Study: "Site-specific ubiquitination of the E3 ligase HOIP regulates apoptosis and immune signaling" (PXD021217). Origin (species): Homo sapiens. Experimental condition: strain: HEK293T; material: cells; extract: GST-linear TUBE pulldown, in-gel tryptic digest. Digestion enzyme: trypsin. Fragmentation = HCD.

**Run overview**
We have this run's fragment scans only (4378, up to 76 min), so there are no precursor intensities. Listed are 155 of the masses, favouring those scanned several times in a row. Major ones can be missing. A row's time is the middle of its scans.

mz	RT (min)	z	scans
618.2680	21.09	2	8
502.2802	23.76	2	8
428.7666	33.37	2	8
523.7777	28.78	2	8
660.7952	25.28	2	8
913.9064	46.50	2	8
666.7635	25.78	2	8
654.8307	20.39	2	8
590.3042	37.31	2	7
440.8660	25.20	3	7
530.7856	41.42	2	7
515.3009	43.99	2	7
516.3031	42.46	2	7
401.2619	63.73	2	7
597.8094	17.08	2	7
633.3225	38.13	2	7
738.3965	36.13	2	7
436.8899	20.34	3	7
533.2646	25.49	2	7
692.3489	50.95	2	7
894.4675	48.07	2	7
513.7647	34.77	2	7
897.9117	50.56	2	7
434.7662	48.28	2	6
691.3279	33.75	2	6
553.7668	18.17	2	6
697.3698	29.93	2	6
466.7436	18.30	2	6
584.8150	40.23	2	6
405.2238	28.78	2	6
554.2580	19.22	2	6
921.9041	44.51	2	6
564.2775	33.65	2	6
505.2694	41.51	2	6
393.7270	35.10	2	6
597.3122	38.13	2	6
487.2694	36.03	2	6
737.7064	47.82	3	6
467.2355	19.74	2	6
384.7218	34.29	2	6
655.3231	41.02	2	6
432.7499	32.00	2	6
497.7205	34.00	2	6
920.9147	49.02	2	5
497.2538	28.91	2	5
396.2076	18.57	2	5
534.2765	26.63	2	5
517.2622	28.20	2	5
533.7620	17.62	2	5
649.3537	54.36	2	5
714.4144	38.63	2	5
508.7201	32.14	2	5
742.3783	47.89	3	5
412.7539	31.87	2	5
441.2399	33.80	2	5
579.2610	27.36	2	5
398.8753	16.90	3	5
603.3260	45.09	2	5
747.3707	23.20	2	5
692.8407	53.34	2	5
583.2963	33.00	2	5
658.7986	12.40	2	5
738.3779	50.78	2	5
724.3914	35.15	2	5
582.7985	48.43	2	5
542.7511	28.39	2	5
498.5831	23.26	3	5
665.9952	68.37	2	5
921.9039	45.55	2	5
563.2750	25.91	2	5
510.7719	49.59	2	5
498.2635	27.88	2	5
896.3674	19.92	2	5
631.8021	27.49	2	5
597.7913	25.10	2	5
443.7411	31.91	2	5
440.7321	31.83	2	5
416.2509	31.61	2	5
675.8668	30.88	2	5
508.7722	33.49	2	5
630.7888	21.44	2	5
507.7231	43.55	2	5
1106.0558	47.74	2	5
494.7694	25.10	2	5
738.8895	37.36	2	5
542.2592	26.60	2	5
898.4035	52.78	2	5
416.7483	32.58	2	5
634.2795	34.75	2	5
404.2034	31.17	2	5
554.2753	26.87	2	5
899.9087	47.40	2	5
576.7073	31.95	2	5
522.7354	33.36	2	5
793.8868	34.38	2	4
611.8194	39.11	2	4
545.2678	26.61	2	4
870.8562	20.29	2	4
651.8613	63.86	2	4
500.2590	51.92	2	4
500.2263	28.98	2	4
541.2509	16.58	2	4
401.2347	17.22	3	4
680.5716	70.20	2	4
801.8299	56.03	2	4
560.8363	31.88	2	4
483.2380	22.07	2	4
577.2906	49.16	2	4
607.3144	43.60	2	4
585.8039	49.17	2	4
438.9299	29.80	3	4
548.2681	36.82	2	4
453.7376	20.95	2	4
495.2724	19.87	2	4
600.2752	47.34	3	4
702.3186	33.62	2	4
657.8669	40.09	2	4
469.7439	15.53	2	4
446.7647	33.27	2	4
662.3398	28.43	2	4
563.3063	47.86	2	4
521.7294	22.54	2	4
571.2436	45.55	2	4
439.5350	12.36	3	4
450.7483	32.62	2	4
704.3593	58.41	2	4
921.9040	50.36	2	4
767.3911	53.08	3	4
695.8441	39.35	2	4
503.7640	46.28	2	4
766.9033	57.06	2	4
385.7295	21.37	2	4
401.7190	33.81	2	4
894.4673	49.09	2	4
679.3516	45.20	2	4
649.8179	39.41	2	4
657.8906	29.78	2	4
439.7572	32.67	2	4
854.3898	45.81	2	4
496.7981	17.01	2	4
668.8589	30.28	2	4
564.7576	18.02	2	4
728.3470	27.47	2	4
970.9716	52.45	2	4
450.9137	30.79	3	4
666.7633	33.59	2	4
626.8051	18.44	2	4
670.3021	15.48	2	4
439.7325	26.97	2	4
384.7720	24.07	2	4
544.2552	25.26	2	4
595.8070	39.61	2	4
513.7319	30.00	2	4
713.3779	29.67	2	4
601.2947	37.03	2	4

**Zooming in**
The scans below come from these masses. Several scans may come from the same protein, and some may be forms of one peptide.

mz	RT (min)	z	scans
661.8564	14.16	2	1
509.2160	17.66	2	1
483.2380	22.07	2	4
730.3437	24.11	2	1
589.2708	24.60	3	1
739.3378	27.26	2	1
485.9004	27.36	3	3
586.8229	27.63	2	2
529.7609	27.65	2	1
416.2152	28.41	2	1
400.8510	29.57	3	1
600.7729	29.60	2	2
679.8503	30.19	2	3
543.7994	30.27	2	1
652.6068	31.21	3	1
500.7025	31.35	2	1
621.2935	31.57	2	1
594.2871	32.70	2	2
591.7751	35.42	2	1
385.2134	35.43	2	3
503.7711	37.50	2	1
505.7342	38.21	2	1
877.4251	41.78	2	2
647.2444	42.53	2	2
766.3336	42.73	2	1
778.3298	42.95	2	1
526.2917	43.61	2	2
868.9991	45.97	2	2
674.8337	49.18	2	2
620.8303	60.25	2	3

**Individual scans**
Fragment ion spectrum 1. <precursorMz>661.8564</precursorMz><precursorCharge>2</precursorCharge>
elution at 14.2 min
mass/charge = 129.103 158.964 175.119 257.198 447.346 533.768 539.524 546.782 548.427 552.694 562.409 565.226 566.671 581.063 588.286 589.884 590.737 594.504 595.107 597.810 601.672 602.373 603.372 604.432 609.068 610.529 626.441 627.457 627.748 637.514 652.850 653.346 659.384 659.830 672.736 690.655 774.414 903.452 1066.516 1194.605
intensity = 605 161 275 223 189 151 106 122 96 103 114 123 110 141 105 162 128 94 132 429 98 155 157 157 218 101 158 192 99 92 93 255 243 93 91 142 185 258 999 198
First choice: KKYEDEINKR
Match probability: 0.99
From: Keratin, type II cytoskeletal 2 epidermal (KRT2, P35908) (or a close relative), a common contaminant
Peak assignments: 175.12 is y(1) | 257.20 is b(2) | 533.77 is y(8) 2+ | 597.81 is y(9) 2+ | 652.85 is precursor-H2O 2+ | 653.35 is precursor-NH3 2+ | 659.38 is y(5) | 774.41 is y(6) | 903.45 is y(7) | 1066.52 is y(8) | 1194.61 is y(9)

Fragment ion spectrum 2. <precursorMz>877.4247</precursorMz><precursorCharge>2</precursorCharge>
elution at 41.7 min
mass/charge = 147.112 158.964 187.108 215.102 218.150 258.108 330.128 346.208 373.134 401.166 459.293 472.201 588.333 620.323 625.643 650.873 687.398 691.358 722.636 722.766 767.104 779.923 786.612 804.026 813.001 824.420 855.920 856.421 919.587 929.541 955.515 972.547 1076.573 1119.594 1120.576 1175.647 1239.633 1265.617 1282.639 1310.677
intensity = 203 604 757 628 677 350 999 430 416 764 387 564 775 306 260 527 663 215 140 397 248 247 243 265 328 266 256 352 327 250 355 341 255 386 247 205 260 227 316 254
First choice: DVDAAYM[Oxidation]NK[Carbamyl]VELQAK
Match probability: 0.90
From: Keratin, type II cytoskeletal 6B (KRT6B, P04259) (or a close relative), a common contaminant
Peak assignments: 147.11 is y(1) | 187.11 is a(2) | 215.10 is b(2) | 218.15 is y(2) | 258.11 is internal DAA | 330.13 is b(3) | 346.21 is y(3) | 401.17 is b(4) | 459.29 is y(4) | 472.20 is b(5) | 588.33 is y(5) | 687.40 is y(6) | 955.52 is y(8)-NH3 | 972.55 is y(8) | 1119.59 is y(9) | 1265.62 is y(10)-NH3 | 1282.64 is y(10)

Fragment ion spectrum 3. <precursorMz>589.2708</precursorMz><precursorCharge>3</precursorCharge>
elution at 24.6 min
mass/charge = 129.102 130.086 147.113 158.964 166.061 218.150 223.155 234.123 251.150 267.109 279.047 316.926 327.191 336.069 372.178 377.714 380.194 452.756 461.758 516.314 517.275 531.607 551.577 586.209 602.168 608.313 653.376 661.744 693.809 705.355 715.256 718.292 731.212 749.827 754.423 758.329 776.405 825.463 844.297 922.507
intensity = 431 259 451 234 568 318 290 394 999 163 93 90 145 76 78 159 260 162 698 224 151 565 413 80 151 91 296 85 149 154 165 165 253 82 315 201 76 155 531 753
First choice: IHEGC[+45.9877]EEPATHNALAK
Match probability: 0.90
From: Clathrin heavy chain 1 (CLTC, Q00610)
Peak assignments: 129.10 is y(1)-H2O | 130.09 is y(1)-NH3 | 147.11 is y(1) | 218.15 is y(2) | 223.16 is a(2) | 251.15 is b(2) | 267.11 is internal HE | 279.05 is internal C[+45.9877]E | 327.19 is y(6) 2+ | 336.07 is internal EGC[+45.9877] | 377.71 is y(7) 2+ | 380.19 is b(3) | 452.76 is y(9)-H2O 2+ | 461.76 is y(9) 2+ | 516.31 is y(5) | 517.28 is y(10)-H2O 2+ | 551.58 is y(15) 3+ | 586.21 is b(5) | 653.38 is y(6) | 693.81 is y(13) 2+ | 715.26 is b(6) | 718.29 is b(13) 2+ | 749.83 is y(14)-NH3 2+ | 754.42 is y(7) | 758.33 is y(14) 2+ | 825.46 is y(8) | 844.30 is b(7) | 922.51 is y(9)

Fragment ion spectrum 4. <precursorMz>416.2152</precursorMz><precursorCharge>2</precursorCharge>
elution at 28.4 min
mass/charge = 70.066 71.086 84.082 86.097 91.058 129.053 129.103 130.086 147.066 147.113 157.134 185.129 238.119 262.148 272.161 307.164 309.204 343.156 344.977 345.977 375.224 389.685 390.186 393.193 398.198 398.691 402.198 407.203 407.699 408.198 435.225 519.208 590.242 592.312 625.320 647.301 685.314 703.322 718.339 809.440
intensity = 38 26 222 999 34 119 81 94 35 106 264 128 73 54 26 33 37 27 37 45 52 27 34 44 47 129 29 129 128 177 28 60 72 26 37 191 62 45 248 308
First choice: LASYLDK plus a sodium ion in place of a proton (+21.982 Da), site not determined
Match probability: 0.90
From: Keratin, type I cytoskeletal 16 (KRT16, P08779) (or a close relative), a common contaminant
Peak assignments: 84.08 is immonium K-NH3 | 86.10 is immonium L/I | 129.10 is y(1)-H2O | 130.09 is y(1)-NH3 | 147.11 is y(1) | 157.13 is a(2) | 185.13 is b(2) | 272.16 is b(3) | 407.70 is precursor-NH3 2+ | 435.23 is b(4) | 647.30 is y(5) | 685.31 is b(6) | 718.34 is y(6)

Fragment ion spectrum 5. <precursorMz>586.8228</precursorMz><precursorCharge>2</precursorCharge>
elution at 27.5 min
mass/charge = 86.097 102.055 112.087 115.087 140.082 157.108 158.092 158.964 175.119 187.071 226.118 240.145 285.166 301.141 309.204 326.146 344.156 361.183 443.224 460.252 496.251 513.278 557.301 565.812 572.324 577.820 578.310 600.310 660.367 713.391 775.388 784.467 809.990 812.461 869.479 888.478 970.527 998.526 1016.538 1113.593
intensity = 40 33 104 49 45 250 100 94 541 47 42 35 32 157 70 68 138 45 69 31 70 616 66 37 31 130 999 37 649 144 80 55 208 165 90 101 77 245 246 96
First choice: RQLDSIVGER
Match probability: 0.99
From: Keratin, type II cytoskeletal 6C (KRT6C, P48668) (or a close relative), a common contaminant
Peak assignments: 86.10 is immonium L/I | 102.06 is immonium E | 112.09 is immonium R-NH3 | 157.11 is y(1)-H2O | 158.09 is y(1)-NH3 | 175.12 is y(1) | 187.07 is internal GE | 285.17 is b(2) | 344.16 is y(3)-NH3 | 361.18 is y(3) | 443.22 is y(4)-NH3 | 460.25 is y(4) | 496.25 is b(4)-NH3 | 513.28 is b(4) | 577.82 is precursor-H2O 2+ | 578.31 is precursor-NH3 2+ | 600.31 is b(5) | 660.37 is y(6) | 713.39 is b(6) | 775.39 is y(7) | 784.47 is a(7) | 812.46 is b(7) | 869.48 is b(8) | 888.48 is y(8) | 970.53 is a(9) | 998.53 is b(9) | 1016.54 is y(9)

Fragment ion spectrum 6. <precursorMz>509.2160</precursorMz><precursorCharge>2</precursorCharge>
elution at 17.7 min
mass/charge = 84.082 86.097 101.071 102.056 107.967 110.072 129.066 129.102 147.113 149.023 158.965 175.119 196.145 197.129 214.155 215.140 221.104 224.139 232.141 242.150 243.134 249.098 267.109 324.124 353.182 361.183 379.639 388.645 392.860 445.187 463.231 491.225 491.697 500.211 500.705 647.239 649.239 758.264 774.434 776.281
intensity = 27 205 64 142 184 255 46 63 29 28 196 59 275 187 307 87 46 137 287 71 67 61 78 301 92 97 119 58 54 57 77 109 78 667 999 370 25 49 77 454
First choice: QIEHC[+45.9877]EGR
Match probability: 0.90
From: Desmoplakin (DSP, P15924)
Peak assignments: 86.10 is immonium L/I | 101.07 is a(1) | 102.06 is immonium E | 110.07 is immonium H | 175.12 is y(1) | 214.16 is a(2) | 215.14 is internal IE-CO | 224.14 is b(2)-H2O | 232.14 is y(2) | 242.15 is b(2) | 243.13 is internal IE | 249.10 is internal EH-H2O | 267.11 is internal EH | 324.12 is y(5) 2+ | 353.18 is b(3)-H2O | 361.18 is y(3) | 379.64 is y(6)-H2O 2+ | 388.65 is y(6) 2+ | 445.19 is y(7) 2+ | 491.23 is b(4)-NH3 | 500.21 is precursor-H2O 2+ | 500.71 is precursor-NH3 2+ | 647.24 is y(5) | 758.26 is y(6)-H2O | 776.28 is y(6)

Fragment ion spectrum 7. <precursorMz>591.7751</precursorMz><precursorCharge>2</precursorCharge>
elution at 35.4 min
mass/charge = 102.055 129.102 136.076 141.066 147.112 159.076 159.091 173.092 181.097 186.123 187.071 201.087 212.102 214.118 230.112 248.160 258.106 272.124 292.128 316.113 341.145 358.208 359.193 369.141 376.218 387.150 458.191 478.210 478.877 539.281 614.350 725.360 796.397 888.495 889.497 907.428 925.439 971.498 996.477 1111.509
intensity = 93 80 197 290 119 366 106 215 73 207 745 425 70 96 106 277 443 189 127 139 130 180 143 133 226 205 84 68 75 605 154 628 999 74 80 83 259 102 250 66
First choice: ADAEAWYQTK
Match probability: 0.99
From: Keratin, type II cuticular Hb4 (KRT84, Q9NSB2) (or a close relative), a common contaminant
Peak assignments: 102.06 is immonium E | 129.10 is y(1)-H2O | 136.08 is immonium Y | 147.11 is y(1) | 159.08 is a(2) | 159.09 is immonium W | 173.09 is internal AE-CO | 187.07 is b(2) | 201.09 is internal AE | 230.11 is a(3) | 248.16 is y(2) | 258.11 is b(3) | 272.12 is internal AEA | 292.13 is internal YQ | 316.11 is internal DAE | 358.21 is y(3)-H2O | 359.19 is y(3)-NH3 | 369.14 is b(4)-H2O | 376.22 is y(3) | 387.15 is b(4) | 458.19 is b(5) | 478.21 is internal WYQ | 539.28 is y(4) | 725.36 is y(5) | 796.40 is y(6) | 907.43 is y(7)-H2O | 925.44 is y(7) | 996.48 is y(8) | 1111.51 is y(9)

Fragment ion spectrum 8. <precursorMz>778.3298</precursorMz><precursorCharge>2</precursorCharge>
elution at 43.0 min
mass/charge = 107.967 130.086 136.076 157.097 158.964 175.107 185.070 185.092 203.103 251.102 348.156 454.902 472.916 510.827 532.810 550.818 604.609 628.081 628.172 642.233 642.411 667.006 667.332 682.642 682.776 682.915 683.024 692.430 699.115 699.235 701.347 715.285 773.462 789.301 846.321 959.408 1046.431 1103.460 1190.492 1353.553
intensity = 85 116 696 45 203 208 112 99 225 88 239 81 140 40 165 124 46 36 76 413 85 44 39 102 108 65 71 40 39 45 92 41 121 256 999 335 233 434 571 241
First choice: TTYSGSLGFGSSSC[+45.9877]R
Match probability: 0.90
From: Keratin-associated protein 13-1 (KRTAP13-1, Q8IUC0) (or a close relative), a common contaminant
Peak assignments: 136.08 is immonium Y | 175.11 is a(2) | 185.09 is b(2)-H2O | 203.10 is b(2) | 251.10 is internal YS | 348.16 is b(3)-H2O | 642.23 is y(6) | 789.30 is y(7) | 846.32 is y(8) | 959.41 is y(9) | 1046.43 is y(10) | 1103.46 is y(11) | 1190.49 is y(12) | 1353.55 is y(13)

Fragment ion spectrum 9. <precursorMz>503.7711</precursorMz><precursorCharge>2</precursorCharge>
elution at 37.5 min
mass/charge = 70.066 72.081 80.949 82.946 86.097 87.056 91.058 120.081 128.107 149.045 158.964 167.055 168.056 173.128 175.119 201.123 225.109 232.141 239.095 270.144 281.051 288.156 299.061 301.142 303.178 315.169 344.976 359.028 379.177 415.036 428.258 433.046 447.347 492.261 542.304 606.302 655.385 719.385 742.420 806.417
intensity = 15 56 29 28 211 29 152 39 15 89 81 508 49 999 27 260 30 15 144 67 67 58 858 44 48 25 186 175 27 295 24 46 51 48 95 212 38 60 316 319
First choice: SISINLM[Oxidation]GR
Match probability: 0.99
From: Keratin, type II cytoskeletal 1b (KRT77, Q7Z794) (or a close relative), a common contaminant
Peak assignments: 86.10 is immonium L/I | 87.06 is immonium N | 173.13 is a(2) | 175.12 is y(1) | 201.12 is b(2) | 232.14 is y(2) | 270.14 is b(3)-H2O | 288.16 is b(3) | 315.17 is internal SIN | 379.18 is y(3) | 492.26 is y(4) | 542.30 is y(5)-CH4SO | 606.30 is y(5) | 655.39 is y(6)-CH4SO | 719.39 is y(6) | 742.42 is y(7)-CH4SO | 806.42 is y(7)

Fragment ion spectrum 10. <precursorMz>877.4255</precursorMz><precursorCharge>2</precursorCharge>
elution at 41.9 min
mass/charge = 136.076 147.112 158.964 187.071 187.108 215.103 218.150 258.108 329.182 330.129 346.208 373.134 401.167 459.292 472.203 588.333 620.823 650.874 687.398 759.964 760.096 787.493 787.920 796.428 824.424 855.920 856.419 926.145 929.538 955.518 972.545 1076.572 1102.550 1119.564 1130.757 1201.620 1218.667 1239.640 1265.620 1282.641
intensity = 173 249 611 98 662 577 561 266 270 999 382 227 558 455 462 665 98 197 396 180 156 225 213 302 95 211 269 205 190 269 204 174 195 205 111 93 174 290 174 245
The same precursor as scan 2 and at about the same time. The peaks in common include scan 2's y(1), y(2), y(3), y(4), y(5), y(6), y(8) and y(10).
First choice: DVDAAYM[Oxidation]NK[Carbamyl]VELQAK
Match probability: 0.90
From: Keratin, type II cytoskeletal 6B (KRT6B, P04259) (or a close relative), a common contaminant
Peak assignments: 136.08 is immonium Y | 147.11 is y(1) | 187.07 is internal DA | 187.11 is a(2) | 215.10 is b(2) | 218.15 is y(2) | 258.11 is internal DAA | 329.18 is y(3)-NH3 | 330.13 is b(3) | 346.21 is y(3) | 401.17 is b(4) | 459.29 is y(4) | 472.20 is b(5) | 588.33 is y(5) | 687.40 is y(6) | 955.52 is y(8)-NH3 | 972.55 is y(8) | 1102.55 is y(9)-NH3 | 1265.62 is y(10)-NH3 | 1282.64 is y(10)

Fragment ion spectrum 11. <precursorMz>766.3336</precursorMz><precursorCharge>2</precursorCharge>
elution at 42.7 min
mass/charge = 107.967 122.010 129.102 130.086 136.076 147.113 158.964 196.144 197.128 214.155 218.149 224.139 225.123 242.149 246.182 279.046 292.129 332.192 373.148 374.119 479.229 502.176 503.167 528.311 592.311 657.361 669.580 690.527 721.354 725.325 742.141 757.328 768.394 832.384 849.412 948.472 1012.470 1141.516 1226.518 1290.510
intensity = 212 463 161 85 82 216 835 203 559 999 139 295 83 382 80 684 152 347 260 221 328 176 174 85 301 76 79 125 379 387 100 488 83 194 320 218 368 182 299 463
First choice: QLC[+45.9877]EYQELM[+15.9949]NAK
Match probability: 0.90
From: Keratin, type II cuticular Hb4 (KRT84, Q9NSB2) (or a close relative), a common contaminant
Peak assignments: 129.10 is y(1)-H2O | 130.09 is y(1)-NH3 | 136.08 is immonium Y | 147.11 is y(1) | 214.16 is a(2) | 218.15 is y(2) | 224.14 is b(2)-H2O | 225.12 is b(2)-NH3 | 242.15 is b(2) | 279.05 is internal C[+45.9877]E | 292.13 is internal YQ | 332.19 is y(3) | 374.12 is b(3)-NH3 | 479.23 is y(4) | 502.18 is b(4)-H2O | 503.17 is b(4)-NH3 | 528.31 is y(5)-CH4SO | 592.31 is y(5) | 721.35 is y(6) | 757.33 is precursor-H2O 2+ | 832.38 is y(7)-NH3 | 849.41 is y(7) | 948.47 is y(8)-CH4SO | 1012.47 is y(8) | 1141.52 is y(9) | 1226.52 is y(10)-CH4SO | 1290.51 is y(10)

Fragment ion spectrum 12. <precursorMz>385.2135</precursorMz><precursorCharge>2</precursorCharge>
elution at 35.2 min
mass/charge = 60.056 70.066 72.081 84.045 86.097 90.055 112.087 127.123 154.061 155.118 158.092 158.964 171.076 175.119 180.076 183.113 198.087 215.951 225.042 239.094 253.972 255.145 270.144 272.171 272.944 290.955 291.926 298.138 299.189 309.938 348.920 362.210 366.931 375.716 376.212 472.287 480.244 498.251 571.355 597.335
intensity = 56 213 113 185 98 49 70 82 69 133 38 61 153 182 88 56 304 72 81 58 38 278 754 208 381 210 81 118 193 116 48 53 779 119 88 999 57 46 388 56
First choice: APQ[Deamidated]SIPR
Match probability: 0.80
Not ruled out: another sequence or form [0.20]
From: Autophagy-related protein 9A (ATG9A, Q7Z3C6), if the peptide is right
Peak assignments: 70.07 is immonium P | 86.10 is immonium L/I | 112.09 is immonium R-NH3 | 158.09 is y(1)-NH3 | 175.12 is y(1) | 255.15 is y(2)-NH3 | 270.14 is a(3) | 272.17 is y(2) | 298.14 is b(3) | 376.21 is precursor-H2O 2+ | 472.29 is y(4) | 480.24 is b(5)-H2O | 498.25 is b(5)

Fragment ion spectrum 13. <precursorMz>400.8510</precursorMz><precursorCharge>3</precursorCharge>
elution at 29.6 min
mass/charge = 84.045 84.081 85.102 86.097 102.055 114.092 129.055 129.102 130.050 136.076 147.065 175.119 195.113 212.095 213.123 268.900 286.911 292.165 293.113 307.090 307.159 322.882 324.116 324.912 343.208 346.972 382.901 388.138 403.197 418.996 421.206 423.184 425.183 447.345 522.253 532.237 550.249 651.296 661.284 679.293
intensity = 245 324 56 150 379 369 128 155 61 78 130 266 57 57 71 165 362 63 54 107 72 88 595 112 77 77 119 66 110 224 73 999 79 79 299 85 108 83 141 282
First choice: KYEEEVVC[+45.9877]R
Match probability: 0.90
From: Keratin, type II cuticular Hb4 (KRT84, Q9NSB2) (or a close relative), a common contaminant
Peak assignments: 84.05 is immonium E-H2O | 84.08 is immonium K-NH3 | 102.06 is immonium E | 136.08 is immonium Y | 175.12 is y(1) | 212.10 is y(3) 2+ | 292.17 is b(2) | 293.11 is internal YE | 307.09 is y(2)-NH3 | 324.12 is y(2) | 403.20 is b(3)-H2O | 421.21 is b(3) | 423.18 is y(3) | 522.25 is y(4) | 532.24 is b(4)-H2O | 550.25 is b(4) | 651.30 is y(5) | 661.28 is b(5)-H2O | 679.29 is b(5)

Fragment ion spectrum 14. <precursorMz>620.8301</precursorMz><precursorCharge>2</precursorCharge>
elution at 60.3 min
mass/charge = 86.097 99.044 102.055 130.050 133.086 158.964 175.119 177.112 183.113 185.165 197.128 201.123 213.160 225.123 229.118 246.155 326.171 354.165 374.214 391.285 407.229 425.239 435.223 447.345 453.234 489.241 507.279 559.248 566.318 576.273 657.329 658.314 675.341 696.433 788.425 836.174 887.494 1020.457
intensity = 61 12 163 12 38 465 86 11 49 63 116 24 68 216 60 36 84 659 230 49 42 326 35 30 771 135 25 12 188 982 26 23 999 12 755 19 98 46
First choice: [Gln->pyro-Glu]-QLEVLVSDQAR
Match probability: 0.99
From: Keratin, type II cuticular Hb4 (KRT84, Q9NSB2) (or a close relative), a common contaminant
Peak assignments: 86.10 is immonium L/I | 102.06 is immonium E | 175.12 is y(1) | 185.17 is internal VL-CO | 197.13 is a(2) | 201.12 is internal EV-CO | 213.16 is internal VL | 225.12 is b(2) | 229.12 is internal EV | 246.16 is y(2) | 326.17 is a(3) | 354.17 is b(3) | 374.21 is y(3) | 425.24 is a(4) | 435.22 is b(4)-H2O | 453.23 is b(4) | 489.24 is y(4) | 559.25 is y(5)-NH3 | 566.32 is b(5) | 576.27 is y(5) | 657.33 is y(6)-H2O | 658.31 is y(6)-NH3 | 675.34 is y(6) | 788.43 is y(7) | 887.49 is y(8)

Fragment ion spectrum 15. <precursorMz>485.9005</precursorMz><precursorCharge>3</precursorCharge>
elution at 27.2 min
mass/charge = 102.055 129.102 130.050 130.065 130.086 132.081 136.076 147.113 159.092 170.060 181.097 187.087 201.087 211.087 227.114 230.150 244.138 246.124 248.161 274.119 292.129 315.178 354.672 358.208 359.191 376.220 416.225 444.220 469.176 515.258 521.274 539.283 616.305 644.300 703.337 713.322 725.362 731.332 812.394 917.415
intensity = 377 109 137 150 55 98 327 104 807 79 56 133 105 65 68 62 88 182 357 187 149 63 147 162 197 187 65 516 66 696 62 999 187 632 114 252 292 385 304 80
First choice: SRAEAESWYQTK
Match probability: 0.99
From: Keratin, type II cytoskeletal 6B (KRT6B, P04259) (or a close relative), a common contaminant
Peak assignments: 102.06 is immonium E | 129.10 is y(1)-H2O | 130.09 is y(1)-NH3 | 136.08 is immonium Y | 147.11 is y(1) | 159.09 is immonium W | 201.09 is internal AE | 227.11 is b(2)-NH3 | 230.15 is y(2)-H2O | 244.14 is b(2) | 246.12 is internal SW-CO | 248.16 is y(2) | 274.12 is internal SW | 292.13 is internal YQ | 315.18 is b(3) | 354.67 is y(5)-NH3 2+ | 358.21 is y(3)-H2O | 359.19 is y(3)-NH3 | 376.22 is y(3) | 416.23 is a(4) | 444.22 is b(4) | 515.26 is b(5) | 521.27 is y(4)-H2O | 539.28 is y(4) | 616.31 is a(6) | 644.30 is b(6) | 703.34 is a(7) | 713.32 is b(7)-H2O | 725.36 is y(5) | 731.33 is b(7) | 812.39 is y(6) | 917.42 is b(8)

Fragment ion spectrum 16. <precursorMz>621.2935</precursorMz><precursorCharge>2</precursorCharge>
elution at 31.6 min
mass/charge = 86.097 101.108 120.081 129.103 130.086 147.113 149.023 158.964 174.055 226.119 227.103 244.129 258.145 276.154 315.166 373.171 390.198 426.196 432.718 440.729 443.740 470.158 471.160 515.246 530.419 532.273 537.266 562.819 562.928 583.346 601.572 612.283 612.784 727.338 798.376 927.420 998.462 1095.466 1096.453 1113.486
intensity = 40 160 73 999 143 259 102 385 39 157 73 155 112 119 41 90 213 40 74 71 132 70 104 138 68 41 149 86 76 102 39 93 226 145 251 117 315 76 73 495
First choice: KDAEAW[Trp->Kynurenin]FNEK
Match probability: 0.90
From: Keratin, type I cytoskeletal 10 (KRT10, P13645) (or a close relative), a common contaminant
Peak assignments: 101.11 is a(1) | 120.08 is immonium F | 129.10 is y(1)-H2O | 130.09 is y(1)-NH3 | 147.11 is y(1) | 226.12 is b(2)-H2O | 227.10 is b(2)-NH3 | 244.13 is b(2) | 258.15 is y(2)-H2O | 276.15 is y(2) | 315.17 is b(3) | 373.17 is y(3)-NH3 | 390.20 is y(3) | 426.20 is b(4)-H2O | 515.25 is b(5) | 537.27 is y(4) | 612.28 is precursor-H2O 2+ | 612.78 is precursor-NH3 2+ | 727.34 is y(5) | 798.38 is y(6) | 927.42 is y(7) | 998.46 is y(8) | 1095.47 is b(9) | 1096.45 is y(9)-NH3 | 1113.49 is y(9)

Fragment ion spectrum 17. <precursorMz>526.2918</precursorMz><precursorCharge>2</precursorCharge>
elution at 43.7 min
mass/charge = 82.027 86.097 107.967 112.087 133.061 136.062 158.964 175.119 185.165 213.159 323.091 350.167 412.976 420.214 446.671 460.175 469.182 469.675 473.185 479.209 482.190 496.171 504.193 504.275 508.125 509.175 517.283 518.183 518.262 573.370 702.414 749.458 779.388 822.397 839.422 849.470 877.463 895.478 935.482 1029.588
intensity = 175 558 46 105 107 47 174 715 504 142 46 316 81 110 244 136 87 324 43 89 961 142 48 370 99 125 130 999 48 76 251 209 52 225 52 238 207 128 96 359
First choice: VLDELTLAR with a sodium ion in place of a proton (+21.982 Da) (unlocalised)
Match probability: 0.90
From: Keratin, type I cytoskeletal 16 (KRT16, P08779) (or a close relative), a common contaminant
Peak assignments: 86.10 is immonium L/I | 112.09 is immonium R-NH3 | 175.12 is y(1) | 185.17 is a(2) | 213.16 is b(2) | 350.17 is b(3) | 420.21 is y(7) 2+ | 479.21 is b(4) | 517.28 is precursor-H2O 2+ | 573.37 is y(5) | 702.41 is y(6) | 822.40 is y(7)-NH3 | 839.42 is y(7) | 849.47 is a(8) | 877.46 is b(8) | 935.48 is y(8)-NH3

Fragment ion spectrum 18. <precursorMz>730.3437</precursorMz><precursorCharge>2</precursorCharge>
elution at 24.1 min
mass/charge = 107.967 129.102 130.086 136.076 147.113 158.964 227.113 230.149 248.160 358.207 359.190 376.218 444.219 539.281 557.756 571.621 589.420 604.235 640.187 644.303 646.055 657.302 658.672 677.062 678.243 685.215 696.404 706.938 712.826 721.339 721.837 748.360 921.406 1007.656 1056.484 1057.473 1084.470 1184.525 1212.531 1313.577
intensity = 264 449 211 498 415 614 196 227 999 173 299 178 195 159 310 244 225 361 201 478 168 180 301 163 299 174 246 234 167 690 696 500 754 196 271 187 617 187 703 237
Compared with scan 15, this peptide measures about 3.99 Da heavier. Shared peaks include scan 15's b(4), b(6), y(1), y(2), y(3) and y(4). Shifted by that mass: that scan's b(8) to 921.41.
First choice: SRAEAESW[Trp->Kynurenin]YQTK
Match probability: 0.90
From: Keratin, type II cytoskeletal 6B (KRT6B, P04259) (or a close relative), a common contaminant
Peak assignments: 129.10 is y(1)-H2O | 130.09 is y(1)-NH3 | 136.08 is immonium Y | 147.11 is y(1) | 227.11 is b(2)-NH3 | 230.15 is y(2)-H2O | 248.16 is y(2) | 358.21 is y(3)-H2O | 359.19 is y(3)-NH3 | 376.22 is y(3) | 444.22 is b(4) | 539.28 is y(4) | 644.30 is b(6) | 721.34 is precursor-H2O 2+ | 721.84 is precursor-NH3 2+ | 921.41 is b(8) | 1084.47 is b(9) | 1212.53 is b(10) | 1313.58 is b(11)

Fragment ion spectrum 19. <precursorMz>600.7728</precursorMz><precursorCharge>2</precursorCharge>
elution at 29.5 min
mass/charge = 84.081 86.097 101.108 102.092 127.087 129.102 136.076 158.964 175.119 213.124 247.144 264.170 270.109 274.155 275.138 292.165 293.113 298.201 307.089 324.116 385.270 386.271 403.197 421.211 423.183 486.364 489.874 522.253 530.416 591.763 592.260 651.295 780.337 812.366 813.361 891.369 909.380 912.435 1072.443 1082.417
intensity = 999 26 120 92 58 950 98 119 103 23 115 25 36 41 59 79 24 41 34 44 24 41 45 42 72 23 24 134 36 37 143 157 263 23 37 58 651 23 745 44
Same neutral mass as scan 13, at another charge and at about the same time. Shared peaks include scan 13's b(2), b(3), y(1), y(2), y(3), y(4) and y(5).
First choice: KYEEEVVC[+45.9877]R
Match probability: 0.90
From: Keratin, type II cuticular Hb4 (KRT84, Q9NSB2) (or a close relative), a common contaminant
Peak assignments: 84.08 is immonium K-NH3 | 101.11 is a(1) | 136.08 is immonium Y | 175.12 is y(1) | 264.17 is a(2) | 274.16 is b(2)-H2O | 275.14 is b(2)-NH3 | 292.17 is b(2) | 293.11 is internal YE | 307.09 is y(2)-NH3 | 324.12 is y(2) | 403.20 is b(3)-H2O | 421.21 is b(3) | 423.18 is y(3) | 522.25 is y(4) | 591.76 is precursor-H2O 2+ | 592.26 is precursor-NH3 2+ | 651.30 is y(5) | 780.34 is y(6) | 891.37 is y(7)-H2O | 909.38 is y(7) | 1072.44 is y(8)

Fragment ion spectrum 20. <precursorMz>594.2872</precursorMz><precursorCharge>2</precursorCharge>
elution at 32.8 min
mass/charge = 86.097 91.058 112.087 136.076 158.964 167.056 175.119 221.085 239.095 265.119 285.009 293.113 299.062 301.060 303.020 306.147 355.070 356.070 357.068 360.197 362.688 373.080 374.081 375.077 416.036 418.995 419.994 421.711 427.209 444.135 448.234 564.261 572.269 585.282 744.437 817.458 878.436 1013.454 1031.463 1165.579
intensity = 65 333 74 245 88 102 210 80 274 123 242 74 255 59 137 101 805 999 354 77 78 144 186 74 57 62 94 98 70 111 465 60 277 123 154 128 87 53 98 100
First choice: no reliable match

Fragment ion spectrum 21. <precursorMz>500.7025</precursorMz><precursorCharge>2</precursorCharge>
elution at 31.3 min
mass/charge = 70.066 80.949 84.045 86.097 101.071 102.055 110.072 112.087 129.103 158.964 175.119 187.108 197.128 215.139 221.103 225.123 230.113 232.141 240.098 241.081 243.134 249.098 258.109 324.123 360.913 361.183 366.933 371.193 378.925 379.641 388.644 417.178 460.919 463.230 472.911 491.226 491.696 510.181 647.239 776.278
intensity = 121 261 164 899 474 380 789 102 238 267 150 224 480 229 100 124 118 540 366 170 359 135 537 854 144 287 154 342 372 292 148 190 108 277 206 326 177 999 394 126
Compared with scan 6, the neutral mass is about 17.03 Da lighter. Shared peaks include scan 6's y(1), y(2), y(3), y(5), y(5) 2+, y(6) and y(6) 2+. Shifted by that mass: that scan's b(2) to 225.12.
First choice: [-17.0265]-QIEHC[+45.9877]EGR
Match probability: 0.90
From: Desmoplakin (DSP, P15924)
Peak assignments: 84.05 is a(1) | 86.10 is immonium L/I | 101.07 is immonium Q | 102.06 is immonium E | 110.07 is immonium H | 112.09 is immonium R-NH3 | 175.12 is y(1) | 197.13 is a(2) | 215.14 is internal IE-CO | 225.12 is b(2) | 232.14 is y(2) | 243.13 is internal IE | 324.12 is y(5) 2+ | 361.18 is y(3) | 379.64 is y(6)-H2O 2+ | 388.64 is y(6) 2+ | 463.23 is a(4) | 491.23 is b(4) | 491.70 is precursor-H2O 2+ | 510.18 is y(4) | 647.24 is y(5) | 776.28 is y(6)

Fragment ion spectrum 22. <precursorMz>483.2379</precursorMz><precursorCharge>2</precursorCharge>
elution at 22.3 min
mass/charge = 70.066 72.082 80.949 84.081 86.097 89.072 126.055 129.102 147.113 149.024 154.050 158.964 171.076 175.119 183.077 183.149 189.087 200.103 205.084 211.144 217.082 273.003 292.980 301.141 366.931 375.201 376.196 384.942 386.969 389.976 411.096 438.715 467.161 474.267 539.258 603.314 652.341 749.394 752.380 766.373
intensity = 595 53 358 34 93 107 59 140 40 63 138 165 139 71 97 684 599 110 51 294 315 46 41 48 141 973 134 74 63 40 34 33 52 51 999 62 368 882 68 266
First choice: SEPIYNSR
Match probability: 0.99
From: Keratinocyte proline-rich protein (KPRP, Q5T749) (or a close relative), a common contaminant
Peak assignments: 70.07 is immonium P | 86.10 is immonium L/I | 175.12 is y(1) | 183.15 is internal PI-CO | 189.09 is a(2) | 211.14 is internal PI | 217.08 is b(2) | 375.20 is y(6) 2+ | 376.20 is y(3) | 539.26 is y(4) | 652.34 is y(5) | 749.39 is y(6)

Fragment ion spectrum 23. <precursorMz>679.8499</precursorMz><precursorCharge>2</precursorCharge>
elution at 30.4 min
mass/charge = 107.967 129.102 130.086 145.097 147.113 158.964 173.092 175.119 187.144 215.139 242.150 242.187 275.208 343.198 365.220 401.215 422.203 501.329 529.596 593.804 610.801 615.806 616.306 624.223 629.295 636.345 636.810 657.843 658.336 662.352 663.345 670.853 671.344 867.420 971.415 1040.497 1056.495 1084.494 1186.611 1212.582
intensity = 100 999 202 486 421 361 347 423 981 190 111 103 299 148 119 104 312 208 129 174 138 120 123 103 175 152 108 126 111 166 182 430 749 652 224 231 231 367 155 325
First choice: TAAENDFVTLKK with a sodium ion in place of a proton (+21.982 Da) (unlocalised)
Match probability: 0.40
Not ruled out: another sequence or form [0.60]
From: Keratin, type II cytoskeletal 2 epidermal (KRT2, P35908) (or a close relative), a common contaminant, if the peptide is right
Peak assignments: 129.10 is y(1)-H2O | 130.09 is y(1)-NH3 | 145.10 is a(2) | 147.11 is y(1) | 173.09 is b(2) | 275.21 is y(2) | 593.80 is y(10) 2+ | 624.22 is b(6) | 671.34 is precursor-NH3 2+ | 971.42 is b(9) | 1056.50 is a(10) | 1084.49 is b(10) | 1186.61 is y(10) | 1212.58 is b(11)

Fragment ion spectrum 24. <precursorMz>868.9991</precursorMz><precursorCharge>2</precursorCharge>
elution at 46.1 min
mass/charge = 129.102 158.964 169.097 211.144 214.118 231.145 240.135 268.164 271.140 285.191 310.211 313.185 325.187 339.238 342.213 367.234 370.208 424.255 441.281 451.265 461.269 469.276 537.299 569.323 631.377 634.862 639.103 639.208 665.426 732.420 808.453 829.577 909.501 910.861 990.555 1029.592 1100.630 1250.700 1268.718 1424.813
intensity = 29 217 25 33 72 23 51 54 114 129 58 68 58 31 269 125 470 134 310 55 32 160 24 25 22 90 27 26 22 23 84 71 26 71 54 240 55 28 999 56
First choice: VGGVGVPAAPSITAVTVNK
Match probability: 0.99
From: Keratin, type II cuticular Hb4 (KRT84, Q9NSB2) (or a close relative), a common contaminant
Peak assignments: 129.10 is a(2) | 169.10 is internal PA | 214.12 is b(3) | 240.14 is internal PAA | 268.16 is internal VPA | 271.14 is internal GGVG | 285.19 is a(4) | 313.19 is b(4) | 325.19 is internal GVPA | 342.21 is y(3)-H2O | 370.21 is b(5) | 441.28 is a(6) | 451.27 is b(6)-H2O | 461.27 is y(4) | 469.28 is b(6) | 537.30 is internal PAAPSI | 631.38 is y(6) | 634.86 is y(13) 2+ | 732.42 is y(7) | 1029.59 is y(10) | 1100.63 is y(11) | 1250.70 is y(13)-H2O | 1268.72 is y(13) | 1424.81 is y(15)

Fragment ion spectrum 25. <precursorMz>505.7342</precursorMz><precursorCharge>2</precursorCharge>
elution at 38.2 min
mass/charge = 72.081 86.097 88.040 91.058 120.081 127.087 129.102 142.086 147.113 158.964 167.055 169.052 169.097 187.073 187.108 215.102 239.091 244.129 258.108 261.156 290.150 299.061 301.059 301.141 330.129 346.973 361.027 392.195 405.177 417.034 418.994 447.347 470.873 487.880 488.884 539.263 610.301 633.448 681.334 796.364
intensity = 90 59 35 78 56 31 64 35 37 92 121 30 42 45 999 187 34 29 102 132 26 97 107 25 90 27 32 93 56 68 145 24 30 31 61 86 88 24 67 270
First choice: DVDAAFMNK
Match probability: 0.99
From: Keratin, type II cuticular Hb4 (KRT84, Q9NSB2) (or a close relative), a common contaminant
Peak assignments: 72.08 is immonium V | 88.04 is a(1) | 120.08 is immonium F | 129.10 is y(1)-H2O | 147.11 is y(1) | 187.07 is internal DA | 187.11 is a(2) | 215.10 is b(2) | 244.13 is y(2)-NH3 | 258.11 is internal DAA | 261.16 is y(2) | 290.15 is internal AAF | 330.13 is b(3) | 392.20 is y(3) | 405.18 is internal DAAF | 539.26 is y(4) | 610.30 is y(5) | 681.33 is y(6) | 796.36 is y(7)

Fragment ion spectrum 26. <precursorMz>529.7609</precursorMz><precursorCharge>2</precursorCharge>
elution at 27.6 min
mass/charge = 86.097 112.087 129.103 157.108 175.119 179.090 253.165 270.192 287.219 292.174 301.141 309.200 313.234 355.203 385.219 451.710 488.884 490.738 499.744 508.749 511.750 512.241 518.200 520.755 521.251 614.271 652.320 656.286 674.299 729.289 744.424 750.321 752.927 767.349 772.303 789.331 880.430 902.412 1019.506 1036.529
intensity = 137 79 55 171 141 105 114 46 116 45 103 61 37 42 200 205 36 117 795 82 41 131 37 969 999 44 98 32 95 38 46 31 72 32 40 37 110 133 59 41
First choice: IRDWYQR and a sodium ion in place of a proton (+21.982 Da), position not fixed by the fragments
Match probability: 0.35
Not ruled out: another sequence or form [0.65]
From: Keratin, type I cytoskeletal 16 (KRT16, P08779) (or a close relative), a common contaminant, if the peptide is right
Peak assignments: 86.10 is immonium L/I | 112.09 is immonium R-NH3 | 157.11 is y(1)-H2O | 175.12 is y(1) | 253.17 is b(2)-NH3 | 270.19 is b(2) | 520.76 is precursor-H2O 2+ | 521.25 is precursor-NH3 2+ | 652.32 is y(4) | 772.30 is y(5)-NH3 | 789.33 is y(5)

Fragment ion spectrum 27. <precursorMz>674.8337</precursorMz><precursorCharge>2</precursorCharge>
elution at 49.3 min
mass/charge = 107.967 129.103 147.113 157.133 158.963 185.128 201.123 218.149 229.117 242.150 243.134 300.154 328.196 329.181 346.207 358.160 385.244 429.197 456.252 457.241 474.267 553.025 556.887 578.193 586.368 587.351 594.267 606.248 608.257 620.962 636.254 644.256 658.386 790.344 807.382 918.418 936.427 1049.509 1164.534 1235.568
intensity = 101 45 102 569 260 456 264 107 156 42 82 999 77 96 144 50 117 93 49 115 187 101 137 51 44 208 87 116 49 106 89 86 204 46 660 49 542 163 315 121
First choice: LADLEC[+45.9877]ALQQAK
Match probability: 0.90
From: Keratin, type II cuticular Hb4 (KRT84, Q9NSB2) (or a close relative), a common contaminant
Peak assignments: 129.10 is y(1)-H2O | 147.11 is y(1) | 157.13 is a(2) | 185.13 is b(2) | 201.12 is y(2)-NH3 | 218.15 is y(2) | 229.12 is internal DL | 242.15 is internal LQ | 243.13 is internal LE | 300.15 is b(3) | 328.20 is y(3)-H2O | 329.18 is y(3)-NH3 | 346.21 is y(3) | 358.16 is internal DLE | 429.20 is internal ADLE | 456.25 is y(4)-H2O | 457.24 is y(4)-NH3 | 474.27 is y(4) | 587.35 is y(5) | 658.39 is y(6) | 807.38 is y(7) | 918.42 is y(8)-H2O | 936.43 is y(8) | 1049.51 is y(9) | 1164.53 is y(10) | 1235.57 is y(11)

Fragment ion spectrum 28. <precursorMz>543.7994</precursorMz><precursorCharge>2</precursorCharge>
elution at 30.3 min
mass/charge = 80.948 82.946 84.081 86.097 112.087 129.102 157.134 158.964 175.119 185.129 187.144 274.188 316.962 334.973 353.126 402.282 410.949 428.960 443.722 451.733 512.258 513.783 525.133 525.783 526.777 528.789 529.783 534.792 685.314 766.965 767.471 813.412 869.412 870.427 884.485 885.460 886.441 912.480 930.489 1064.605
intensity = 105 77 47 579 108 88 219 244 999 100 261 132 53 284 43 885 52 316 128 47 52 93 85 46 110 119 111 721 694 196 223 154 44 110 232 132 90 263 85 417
Relative to scan 4, the neutral mass is about 255.17 Da heavier. Shared peaks include that scan's b(2) and b(6). Moved by the same mass: that scan's y(1) to 402.28 (y(3) here).
First choice: LASYLDKVR with a sodium ion in place of a proton (+21.982 Da); the site is not settled
Match probability: 0.80
Not ruled out: another sequence or form [0.20]
From: Keratin, type I cytoskeletal 16 (KRT16, P08779) (or a close relative), a common contaminant, if the peptide is right
Peak assignments: 84.08 is immonium K-NH3 | 86.10 is immonium L/I | 112.09 is immonium R-NH3 | 157.13 is a(2) | 175.12 is y(1) | 185.13 is b(2) | 274.19 is y(2) | 402.28 is y(3) | 451.73 is y(7) 2+ | 534.79 is precursor-H2O 2+ | 685.31 is b(6) | 813.41 is b(7) | 884.49 is a(8) | 912.48 is b(8)

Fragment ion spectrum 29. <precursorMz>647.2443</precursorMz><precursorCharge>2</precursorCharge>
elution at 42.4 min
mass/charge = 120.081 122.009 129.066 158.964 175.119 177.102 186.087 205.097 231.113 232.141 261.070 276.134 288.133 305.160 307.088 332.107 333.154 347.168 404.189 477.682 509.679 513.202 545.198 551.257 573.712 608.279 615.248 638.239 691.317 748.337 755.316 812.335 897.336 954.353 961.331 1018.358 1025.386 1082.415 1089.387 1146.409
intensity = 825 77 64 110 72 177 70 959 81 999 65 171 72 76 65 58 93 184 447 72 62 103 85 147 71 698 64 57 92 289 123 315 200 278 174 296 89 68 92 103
First choice: FGAGC[+45.9877]GM[+15.9949]GFGDGR
Match probability: 0.90
From: Keratin, type II cuticular Hb4 (KRT84, Q9NSB2) (or a close relative), a common contaminant
Peak assignments: 120.08 is immonium F | 129.07 is internal GA | 175.12 is y(1) | 177.10 is a(2) | 186.09 is internal GAG | 205.10 is b(2) | 232.14 is y(2) | 276.13 is b(3) | 305.16 is a(4) | 333.15 is b(4) | 347.17 is y(3) | 404.19 is y(4) | 477.68 is y(10)-CH4SO 2+ | 509.68 is y(10) 2+ | 513.20 is y(11)-CH4SO 2+ | 545.20 is y(11) 2+ | 551.26 is y(5) | 573.71 is y(12) 2+ | 608.28 is y(6) | 615.25 is precursor-CH4SO 2+ | 638.24 is precursor-H2O 2+ | 691.32 is y(7)-CH4SO | 748.34 is y(8)-CH4SO | 755.32 is y(7) | 812.34 is y(8) | 897.34 is y(9)-CH4SO | 954.35 is y(10)-CH4SO | 961.33 is y(9) | 1018.36 is y(10) | 1025.39 is y(11)-CH4SO | 1082.42 is y(12)-CH4SO | 1089.39 is y(11) | 1146.41 is y(12)

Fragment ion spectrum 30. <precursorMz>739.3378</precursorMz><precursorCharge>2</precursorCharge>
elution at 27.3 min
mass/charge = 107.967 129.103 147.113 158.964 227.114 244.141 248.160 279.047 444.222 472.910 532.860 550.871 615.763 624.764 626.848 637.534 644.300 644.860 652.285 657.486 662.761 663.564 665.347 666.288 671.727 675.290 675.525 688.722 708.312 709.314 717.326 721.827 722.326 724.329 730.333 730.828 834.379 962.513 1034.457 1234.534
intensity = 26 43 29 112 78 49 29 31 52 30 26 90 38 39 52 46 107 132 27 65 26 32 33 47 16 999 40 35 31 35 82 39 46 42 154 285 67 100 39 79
First choice: not identified

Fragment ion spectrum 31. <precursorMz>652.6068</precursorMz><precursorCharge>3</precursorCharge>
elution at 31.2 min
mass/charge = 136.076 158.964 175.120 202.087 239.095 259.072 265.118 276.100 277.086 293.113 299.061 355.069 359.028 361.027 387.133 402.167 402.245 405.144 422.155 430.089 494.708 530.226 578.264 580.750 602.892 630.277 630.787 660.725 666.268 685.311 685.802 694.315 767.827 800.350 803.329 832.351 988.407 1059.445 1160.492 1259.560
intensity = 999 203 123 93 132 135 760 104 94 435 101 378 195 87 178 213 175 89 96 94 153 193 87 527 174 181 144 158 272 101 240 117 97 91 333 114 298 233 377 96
First choice: YEEM[+15.9949]QVTAGQHC[+45.9877]DNLR
Match probability: 0.90
From: Keratin, type II cuticular Hb4 (KRT84, Q9NSB2) (or a close relative), a common contaminant
Peak assignments: 136.08 is immonium Y | 175.12 is y(1) | 265.12 is a(2) | 276.10 is internal M[+15.9949]Q | 277.09 is internal EM[+15.9949] | 293.11 is b(2) | 387.13 is internal EM[+15.9949]Q-H2O | 402.17 is y(6) 2+ | 402.25 is y(3) | 405.14 is internal EM[+15.9949]Q | 422.16 is b(3) | 494.71 is y(8) 2+ | 530.23 is y(9) 2+ | 580.75 is y(10) 2+ | 630.28 is y(11) 2+ | 666.27 is y(5) | 685.31 is y(12)-H2O 2+ | 685.80 is y(12)-NH3 2+ | 694.32 is y(12) 2+ | 767.83 is y(13) 2+ | 800.35 is y(14)-CH4SO 2+ | 803.33 is y(6) | 832.35 is y(14) 2+ | 988.41 is y(8) | 1059.45 is y(9) | 1160.49 is y(10) | 1259.56 is y(11)

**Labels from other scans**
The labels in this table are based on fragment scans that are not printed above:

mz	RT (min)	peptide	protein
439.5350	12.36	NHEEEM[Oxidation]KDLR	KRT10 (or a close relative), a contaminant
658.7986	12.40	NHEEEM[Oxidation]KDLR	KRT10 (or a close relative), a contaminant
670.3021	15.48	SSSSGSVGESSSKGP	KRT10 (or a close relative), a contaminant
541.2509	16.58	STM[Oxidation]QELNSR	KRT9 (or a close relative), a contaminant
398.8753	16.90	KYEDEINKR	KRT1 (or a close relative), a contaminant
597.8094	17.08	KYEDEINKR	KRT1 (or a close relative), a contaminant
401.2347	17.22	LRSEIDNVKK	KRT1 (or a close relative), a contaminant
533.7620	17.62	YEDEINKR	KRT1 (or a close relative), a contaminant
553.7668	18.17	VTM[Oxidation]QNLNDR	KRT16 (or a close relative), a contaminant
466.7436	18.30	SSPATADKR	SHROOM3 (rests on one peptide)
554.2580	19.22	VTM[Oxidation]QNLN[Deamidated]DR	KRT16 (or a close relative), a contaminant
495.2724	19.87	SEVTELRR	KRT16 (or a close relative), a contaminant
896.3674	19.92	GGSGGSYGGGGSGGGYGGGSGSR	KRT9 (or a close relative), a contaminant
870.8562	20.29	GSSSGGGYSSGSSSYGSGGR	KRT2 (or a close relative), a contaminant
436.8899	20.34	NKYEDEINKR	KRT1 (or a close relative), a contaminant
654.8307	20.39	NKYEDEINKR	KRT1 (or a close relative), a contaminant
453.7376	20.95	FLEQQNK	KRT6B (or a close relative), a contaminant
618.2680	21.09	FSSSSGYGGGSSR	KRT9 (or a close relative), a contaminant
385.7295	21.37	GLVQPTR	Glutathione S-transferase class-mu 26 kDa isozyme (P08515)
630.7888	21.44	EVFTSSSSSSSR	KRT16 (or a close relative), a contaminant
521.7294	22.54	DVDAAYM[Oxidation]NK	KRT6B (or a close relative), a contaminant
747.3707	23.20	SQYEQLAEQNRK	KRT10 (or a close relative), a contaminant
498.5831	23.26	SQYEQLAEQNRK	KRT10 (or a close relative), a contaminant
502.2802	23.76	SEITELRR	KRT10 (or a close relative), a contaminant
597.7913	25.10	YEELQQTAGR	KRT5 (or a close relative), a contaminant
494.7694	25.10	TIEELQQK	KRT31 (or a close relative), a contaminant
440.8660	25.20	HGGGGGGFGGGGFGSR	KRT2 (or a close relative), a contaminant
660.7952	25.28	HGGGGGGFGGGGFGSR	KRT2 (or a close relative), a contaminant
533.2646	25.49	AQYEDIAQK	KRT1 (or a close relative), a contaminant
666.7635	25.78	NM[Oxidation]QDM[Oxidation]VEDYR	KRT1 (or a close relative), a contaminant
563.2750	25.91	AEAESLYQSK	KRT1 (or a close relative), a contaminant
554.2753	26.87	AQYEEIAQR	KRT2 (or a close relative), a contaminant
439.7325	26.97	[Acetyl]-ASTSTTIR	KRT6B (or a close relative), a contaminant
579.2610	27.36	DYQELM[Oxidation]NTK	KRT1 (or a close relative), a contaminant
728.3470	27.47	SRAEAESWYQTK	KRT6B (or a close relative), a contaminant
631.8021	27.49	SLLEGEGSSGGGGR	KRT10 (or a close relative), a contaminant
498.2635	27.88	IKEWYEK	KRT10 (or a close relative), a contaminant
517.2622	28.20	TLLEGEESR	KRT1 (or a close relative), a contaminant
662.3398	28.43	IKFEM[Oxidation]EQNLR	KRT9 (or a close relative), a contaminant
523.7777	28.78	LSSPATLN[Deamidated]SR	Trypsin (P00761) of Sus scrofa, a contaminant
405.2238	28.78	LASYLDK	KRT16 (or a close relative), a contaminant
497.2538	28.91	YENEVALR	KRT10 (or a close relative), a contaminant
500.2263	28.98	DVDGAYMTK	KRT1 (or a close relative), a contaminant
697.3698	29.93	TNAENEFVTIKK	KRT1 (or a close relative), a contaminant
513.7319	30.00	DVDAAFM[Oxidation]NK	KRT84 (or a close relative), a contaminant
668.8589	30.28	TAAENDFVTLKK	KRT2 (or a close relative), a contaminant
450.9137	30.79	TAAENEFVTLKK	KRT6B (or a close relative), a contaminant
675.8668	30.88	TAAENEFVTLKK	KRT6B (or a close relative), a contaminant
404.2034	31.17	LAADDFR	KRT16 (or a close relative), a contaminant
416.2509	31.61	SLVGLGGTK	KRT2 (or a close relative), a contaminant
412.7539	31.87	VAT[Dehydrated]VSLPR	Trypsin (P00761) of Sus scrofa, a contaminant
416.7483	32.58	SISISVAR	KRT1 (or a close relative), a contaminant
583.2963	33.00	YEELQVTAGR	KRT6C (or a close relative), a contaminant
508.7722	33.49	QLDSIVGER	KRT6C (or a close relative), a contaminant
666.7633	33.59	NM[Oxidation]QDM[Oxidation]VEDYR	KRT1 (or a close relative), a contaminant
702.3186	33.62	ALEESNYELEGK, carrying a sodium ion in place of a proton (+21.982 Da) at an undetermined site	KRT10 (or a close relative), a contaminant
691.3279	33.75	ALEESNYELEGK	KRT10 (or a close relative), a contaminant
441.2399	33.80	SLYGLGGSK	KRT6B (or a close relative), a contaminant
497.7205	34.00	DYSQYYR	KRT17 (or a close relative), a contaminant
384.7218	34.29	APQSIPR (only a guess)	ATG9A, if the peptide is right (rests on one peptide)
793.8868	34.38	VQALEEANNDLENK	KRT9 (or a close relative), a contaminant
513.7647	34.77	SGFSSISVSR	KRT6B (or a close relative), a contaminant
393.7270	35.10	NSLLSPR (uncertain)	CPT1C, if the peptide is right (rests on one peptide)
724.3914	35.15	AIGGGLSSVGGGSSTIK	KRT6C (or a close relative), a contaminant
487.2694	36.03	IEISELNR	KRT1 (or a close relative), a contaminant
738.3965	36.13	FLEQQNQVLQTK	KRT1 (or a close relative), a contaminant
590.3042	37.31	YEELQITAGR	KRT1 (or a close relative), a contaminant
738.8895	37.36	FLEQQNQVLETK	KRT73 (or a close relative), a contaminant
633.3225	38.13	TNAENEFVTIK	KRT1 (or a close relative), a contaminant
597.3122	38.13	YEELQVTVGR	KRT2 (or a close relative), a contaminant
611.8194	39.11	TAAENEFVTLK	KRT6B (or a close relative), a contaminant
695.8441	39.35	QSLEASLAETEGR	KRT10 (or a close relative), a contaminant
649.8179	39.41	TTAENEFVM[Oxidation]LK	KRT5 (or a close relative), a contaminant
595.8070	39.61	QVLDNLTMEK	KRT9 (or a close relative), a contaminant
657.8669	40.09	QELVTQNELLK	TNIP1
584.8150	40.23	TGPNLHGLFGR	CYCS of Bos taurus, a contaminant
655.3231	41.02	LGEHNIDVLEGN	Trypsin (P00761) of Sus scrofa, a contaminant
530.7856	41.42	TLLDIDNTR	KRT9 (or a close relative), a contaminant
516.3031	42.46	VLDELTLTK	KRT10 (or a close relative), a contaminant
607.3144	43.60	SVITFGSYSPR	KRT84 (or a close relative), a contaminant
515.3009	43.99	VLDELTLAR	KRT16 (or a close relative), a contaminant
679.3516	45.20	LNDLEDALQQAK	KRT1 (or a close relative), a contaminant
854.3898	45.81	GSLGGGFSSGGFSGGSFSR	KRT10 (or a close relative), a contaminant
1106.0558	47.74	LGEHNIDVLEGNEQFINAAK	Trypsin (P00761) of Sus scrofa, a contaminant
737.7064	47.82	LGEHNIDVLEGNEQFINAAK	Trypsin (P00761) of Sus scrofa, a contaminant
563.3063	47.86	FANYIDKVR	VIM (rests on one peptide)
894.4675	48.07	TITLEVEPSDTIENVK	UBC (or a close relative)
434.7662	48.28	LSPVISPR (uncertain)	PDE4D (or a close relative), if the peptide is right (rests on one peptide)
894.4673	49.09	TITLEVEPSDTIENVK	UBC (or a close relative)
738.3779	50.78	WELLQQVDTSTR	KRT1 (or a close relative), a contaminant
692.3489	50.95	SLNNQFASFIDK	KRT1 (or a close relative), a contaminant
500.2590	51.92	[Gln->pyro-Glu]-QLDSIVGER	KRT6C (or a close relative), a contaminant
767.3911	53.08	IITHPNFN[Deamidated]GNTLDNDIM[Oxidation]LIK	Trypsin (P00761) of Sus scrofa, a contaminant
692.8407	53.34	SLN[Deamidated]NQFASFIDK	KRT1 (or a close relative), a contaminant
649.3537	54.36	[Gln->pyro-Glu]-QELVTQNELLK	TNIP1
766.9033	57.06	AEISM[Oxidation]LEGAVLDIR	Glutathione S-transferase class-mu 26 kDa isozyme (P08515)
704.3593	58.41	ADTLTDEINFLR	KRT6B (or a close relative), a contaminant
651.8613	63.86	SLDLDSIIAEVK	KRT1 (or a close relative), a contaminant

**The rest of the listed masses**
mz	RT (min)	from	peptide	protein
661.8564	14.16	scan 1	KKYEDEINKR	KRT2 (or a close relative), a contaminant
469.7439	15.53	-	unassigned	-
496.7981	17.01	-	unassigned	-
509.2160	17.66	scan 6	QIEHC[+45.9877]EGR	DSP
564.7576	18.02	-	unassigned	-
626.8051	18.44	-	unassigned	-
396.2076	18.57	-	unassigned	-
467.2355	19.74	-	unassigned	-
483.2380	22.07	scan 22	SEPIYNSR	KPRP (or a close relative), a contaminant
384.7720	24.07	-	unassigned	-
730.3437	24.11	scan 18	SRAEAESW[Trp->Kynurenin]YQTK	KRT6B (or a close relative), a contaminant
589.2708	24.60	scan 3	IHEGC[+45.9877]EEPATHNALAK	CLTC
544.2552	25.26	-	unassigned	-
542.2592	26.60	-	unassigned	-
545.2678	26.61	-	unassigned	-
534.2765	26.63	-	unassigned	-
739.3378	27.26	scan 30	unassigned	-
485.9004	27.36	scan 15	SRAEAESWYQTK	KRT6B (or a close relative), a contaminant
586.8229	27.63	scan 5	RQLDSIVGER	KRT6C (or a close relative), a contaminant
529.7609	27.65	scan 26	IRDWYQR, carrying a sodium ion in place of a proton (+21.982 Da) at an undetermined site (only a guess)	KRT16 (or a close relative), a contaminant, if the peptide is right
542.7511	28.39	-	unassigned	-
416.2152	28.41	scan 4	LASYLDK, carrying a sodium ion in place of a proton (+21.982 Da) at an undetermined site	KRT16 (or a close relative), a contaminant
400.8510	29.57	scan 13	KYEEEVVC[+45.9877]R	KRT84 (or a close relative), a contaminant
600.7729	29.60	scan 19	KYEEEVVC[+45.9877]R	KRT84 (or a close relative), a contaminant
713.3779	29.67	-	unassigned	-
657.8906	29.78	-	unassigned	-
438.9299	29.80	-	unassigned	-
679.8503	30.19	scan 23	TAAENDFVTLKK with a sodium ion in place of a proton (+21.982 Da) (unlocalised) (only a guess)	KRT2 (or a close relative), a contaminant, if the peptide is right
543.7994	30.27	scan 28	LASYLDKVR and a sodium ion in place of a proton (+21.982 Da), position not fixed by the fragments (uncertain)	KRT16 (or a close relative), a contaminant, if the peptide is right
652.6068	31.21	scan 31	YEEM[+15.9949]QVTAGQHC[+45.9877]DNLR	KRT84 (or a close relative), a contaminant
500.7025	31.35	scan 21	[-17.0265]-QIEHC[+45.9877]EGR	DSP
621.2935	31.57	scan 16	KDAEAW[Trp->Kynurenin]FNEK	KRT10 (or a close relative), a contaminant
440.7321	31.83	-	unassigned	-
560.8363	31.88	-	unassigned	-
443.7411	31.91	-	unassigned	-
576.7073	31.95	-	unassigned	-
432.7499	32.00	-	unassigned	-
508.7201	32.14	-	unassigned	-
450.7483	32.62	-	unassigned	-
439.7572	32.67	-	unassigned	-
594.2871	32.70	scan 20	unassigned	-
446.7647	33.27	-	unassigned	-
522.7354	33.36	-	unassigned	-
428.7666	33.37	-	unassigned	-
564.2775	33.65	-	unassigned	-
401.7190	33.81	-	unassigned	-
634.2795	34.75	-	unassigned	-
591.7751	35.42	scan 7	ADAEAWYQTK	KRT84 (or a close relative), a contaminant
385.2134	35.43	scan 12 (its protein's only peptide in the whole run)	APQ[Deamidated]SIPR (uncertain)	ATG9A, if the peptide is right (rests on one peptide)
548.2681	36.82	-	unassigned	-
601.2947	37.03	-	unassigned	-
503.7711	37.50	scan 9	SISINLM[Oxidation]GR	KRT77 (or a close relative), a contaminant
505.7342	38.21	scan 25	DVDAAFMNK	KRT84 (or a close relative), a contaminant
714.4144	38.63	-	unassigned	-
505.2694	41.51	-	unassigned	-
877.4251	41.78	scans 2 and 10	DVDAAYM[Oxidation]NK[Carbamyl]VELQAK	KRT6B (or a close relative), a contaminant
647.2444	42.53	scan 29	FGAGC[+45.9877]GM[+15.9949]GFGDGR	KRT84 (or a close relative), a contaminant
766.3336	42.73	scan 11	QLC[+45.9877]EYQELM[+15.9949]NAK	KRT84 (or a close relative), a contaminant
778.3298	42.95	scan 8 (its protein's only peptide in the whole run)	TTYSGSLGFGSSSC[+45.9877]R	KRTAP13-1 (or a close relative), a contaminant (rests on one peptide)
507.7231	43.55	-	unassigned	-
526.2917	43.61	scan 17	VLDELTLAR with a sodium ion in place of a proton (+21.982 Da); the site is not settled	KRT16 (or a close relative), a contaminant
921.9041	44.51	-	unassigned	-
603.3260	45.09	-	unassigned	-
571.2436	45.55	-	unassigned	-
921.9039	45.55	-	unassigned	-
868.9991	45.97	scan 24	VGGVGVPAAPSITAVTVNK	KRT84 (or a close relative), a contaminant
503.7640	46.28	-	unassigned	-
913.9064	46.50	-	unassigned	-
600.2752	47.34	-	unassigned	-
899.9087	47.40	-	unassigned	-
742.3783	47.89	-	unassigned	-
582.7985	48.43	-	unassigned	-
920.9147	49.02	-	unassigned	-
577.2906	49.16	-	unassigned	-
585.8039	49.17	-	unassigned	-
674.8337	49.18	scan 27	LADLEC[+45.9877]ALQQAK	KRT84 (or a close relative), a contaminant
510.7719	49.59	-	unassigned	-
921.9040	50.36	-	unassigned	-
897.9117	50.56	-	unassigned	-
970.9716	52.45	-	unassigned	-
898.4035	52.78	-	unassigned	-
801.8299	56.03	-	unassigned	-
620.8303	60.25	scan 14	[Gln->pyro-Glu]-QLEVLVSDQAR	KRT84 (or a close relative), a contaminant
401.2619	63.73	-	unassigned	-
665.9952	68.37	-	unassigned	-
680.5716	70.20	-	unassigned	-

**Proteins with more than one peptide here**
- Scans 2, 10, 15 and 18: 2 peptides of Keratin, type II cytoskeletal 6B (KRT6B, P04259), a common contaminant. These scans cover residues 273-287 and 348-359 of its 564 residues. Each could also come from a close relative.
- Scans 4 and 17: 2 peptides of Keratin, type I cytoskeletal 16 (KRT16, P08779), a common contaminant. These scans cover residues 128-134 and 226-234 of its 473 residues. Each could also come from a close relative. Scans 26 and 28 may belong here too.
- Scans 7, 11, 13, 14, 19, 24, 25, 27, 29 and 31: 9 peptides of Keratin, type II cuticular Hb4 (KRT84, Q9NSB2), a common contaminant. These scans cover residues 79-91, 126-144, 224-234, 252-260, 273-281, 350-375, 427-438 and 444-455 of its 600 residues. 1 of the peptides could also come from a close relative.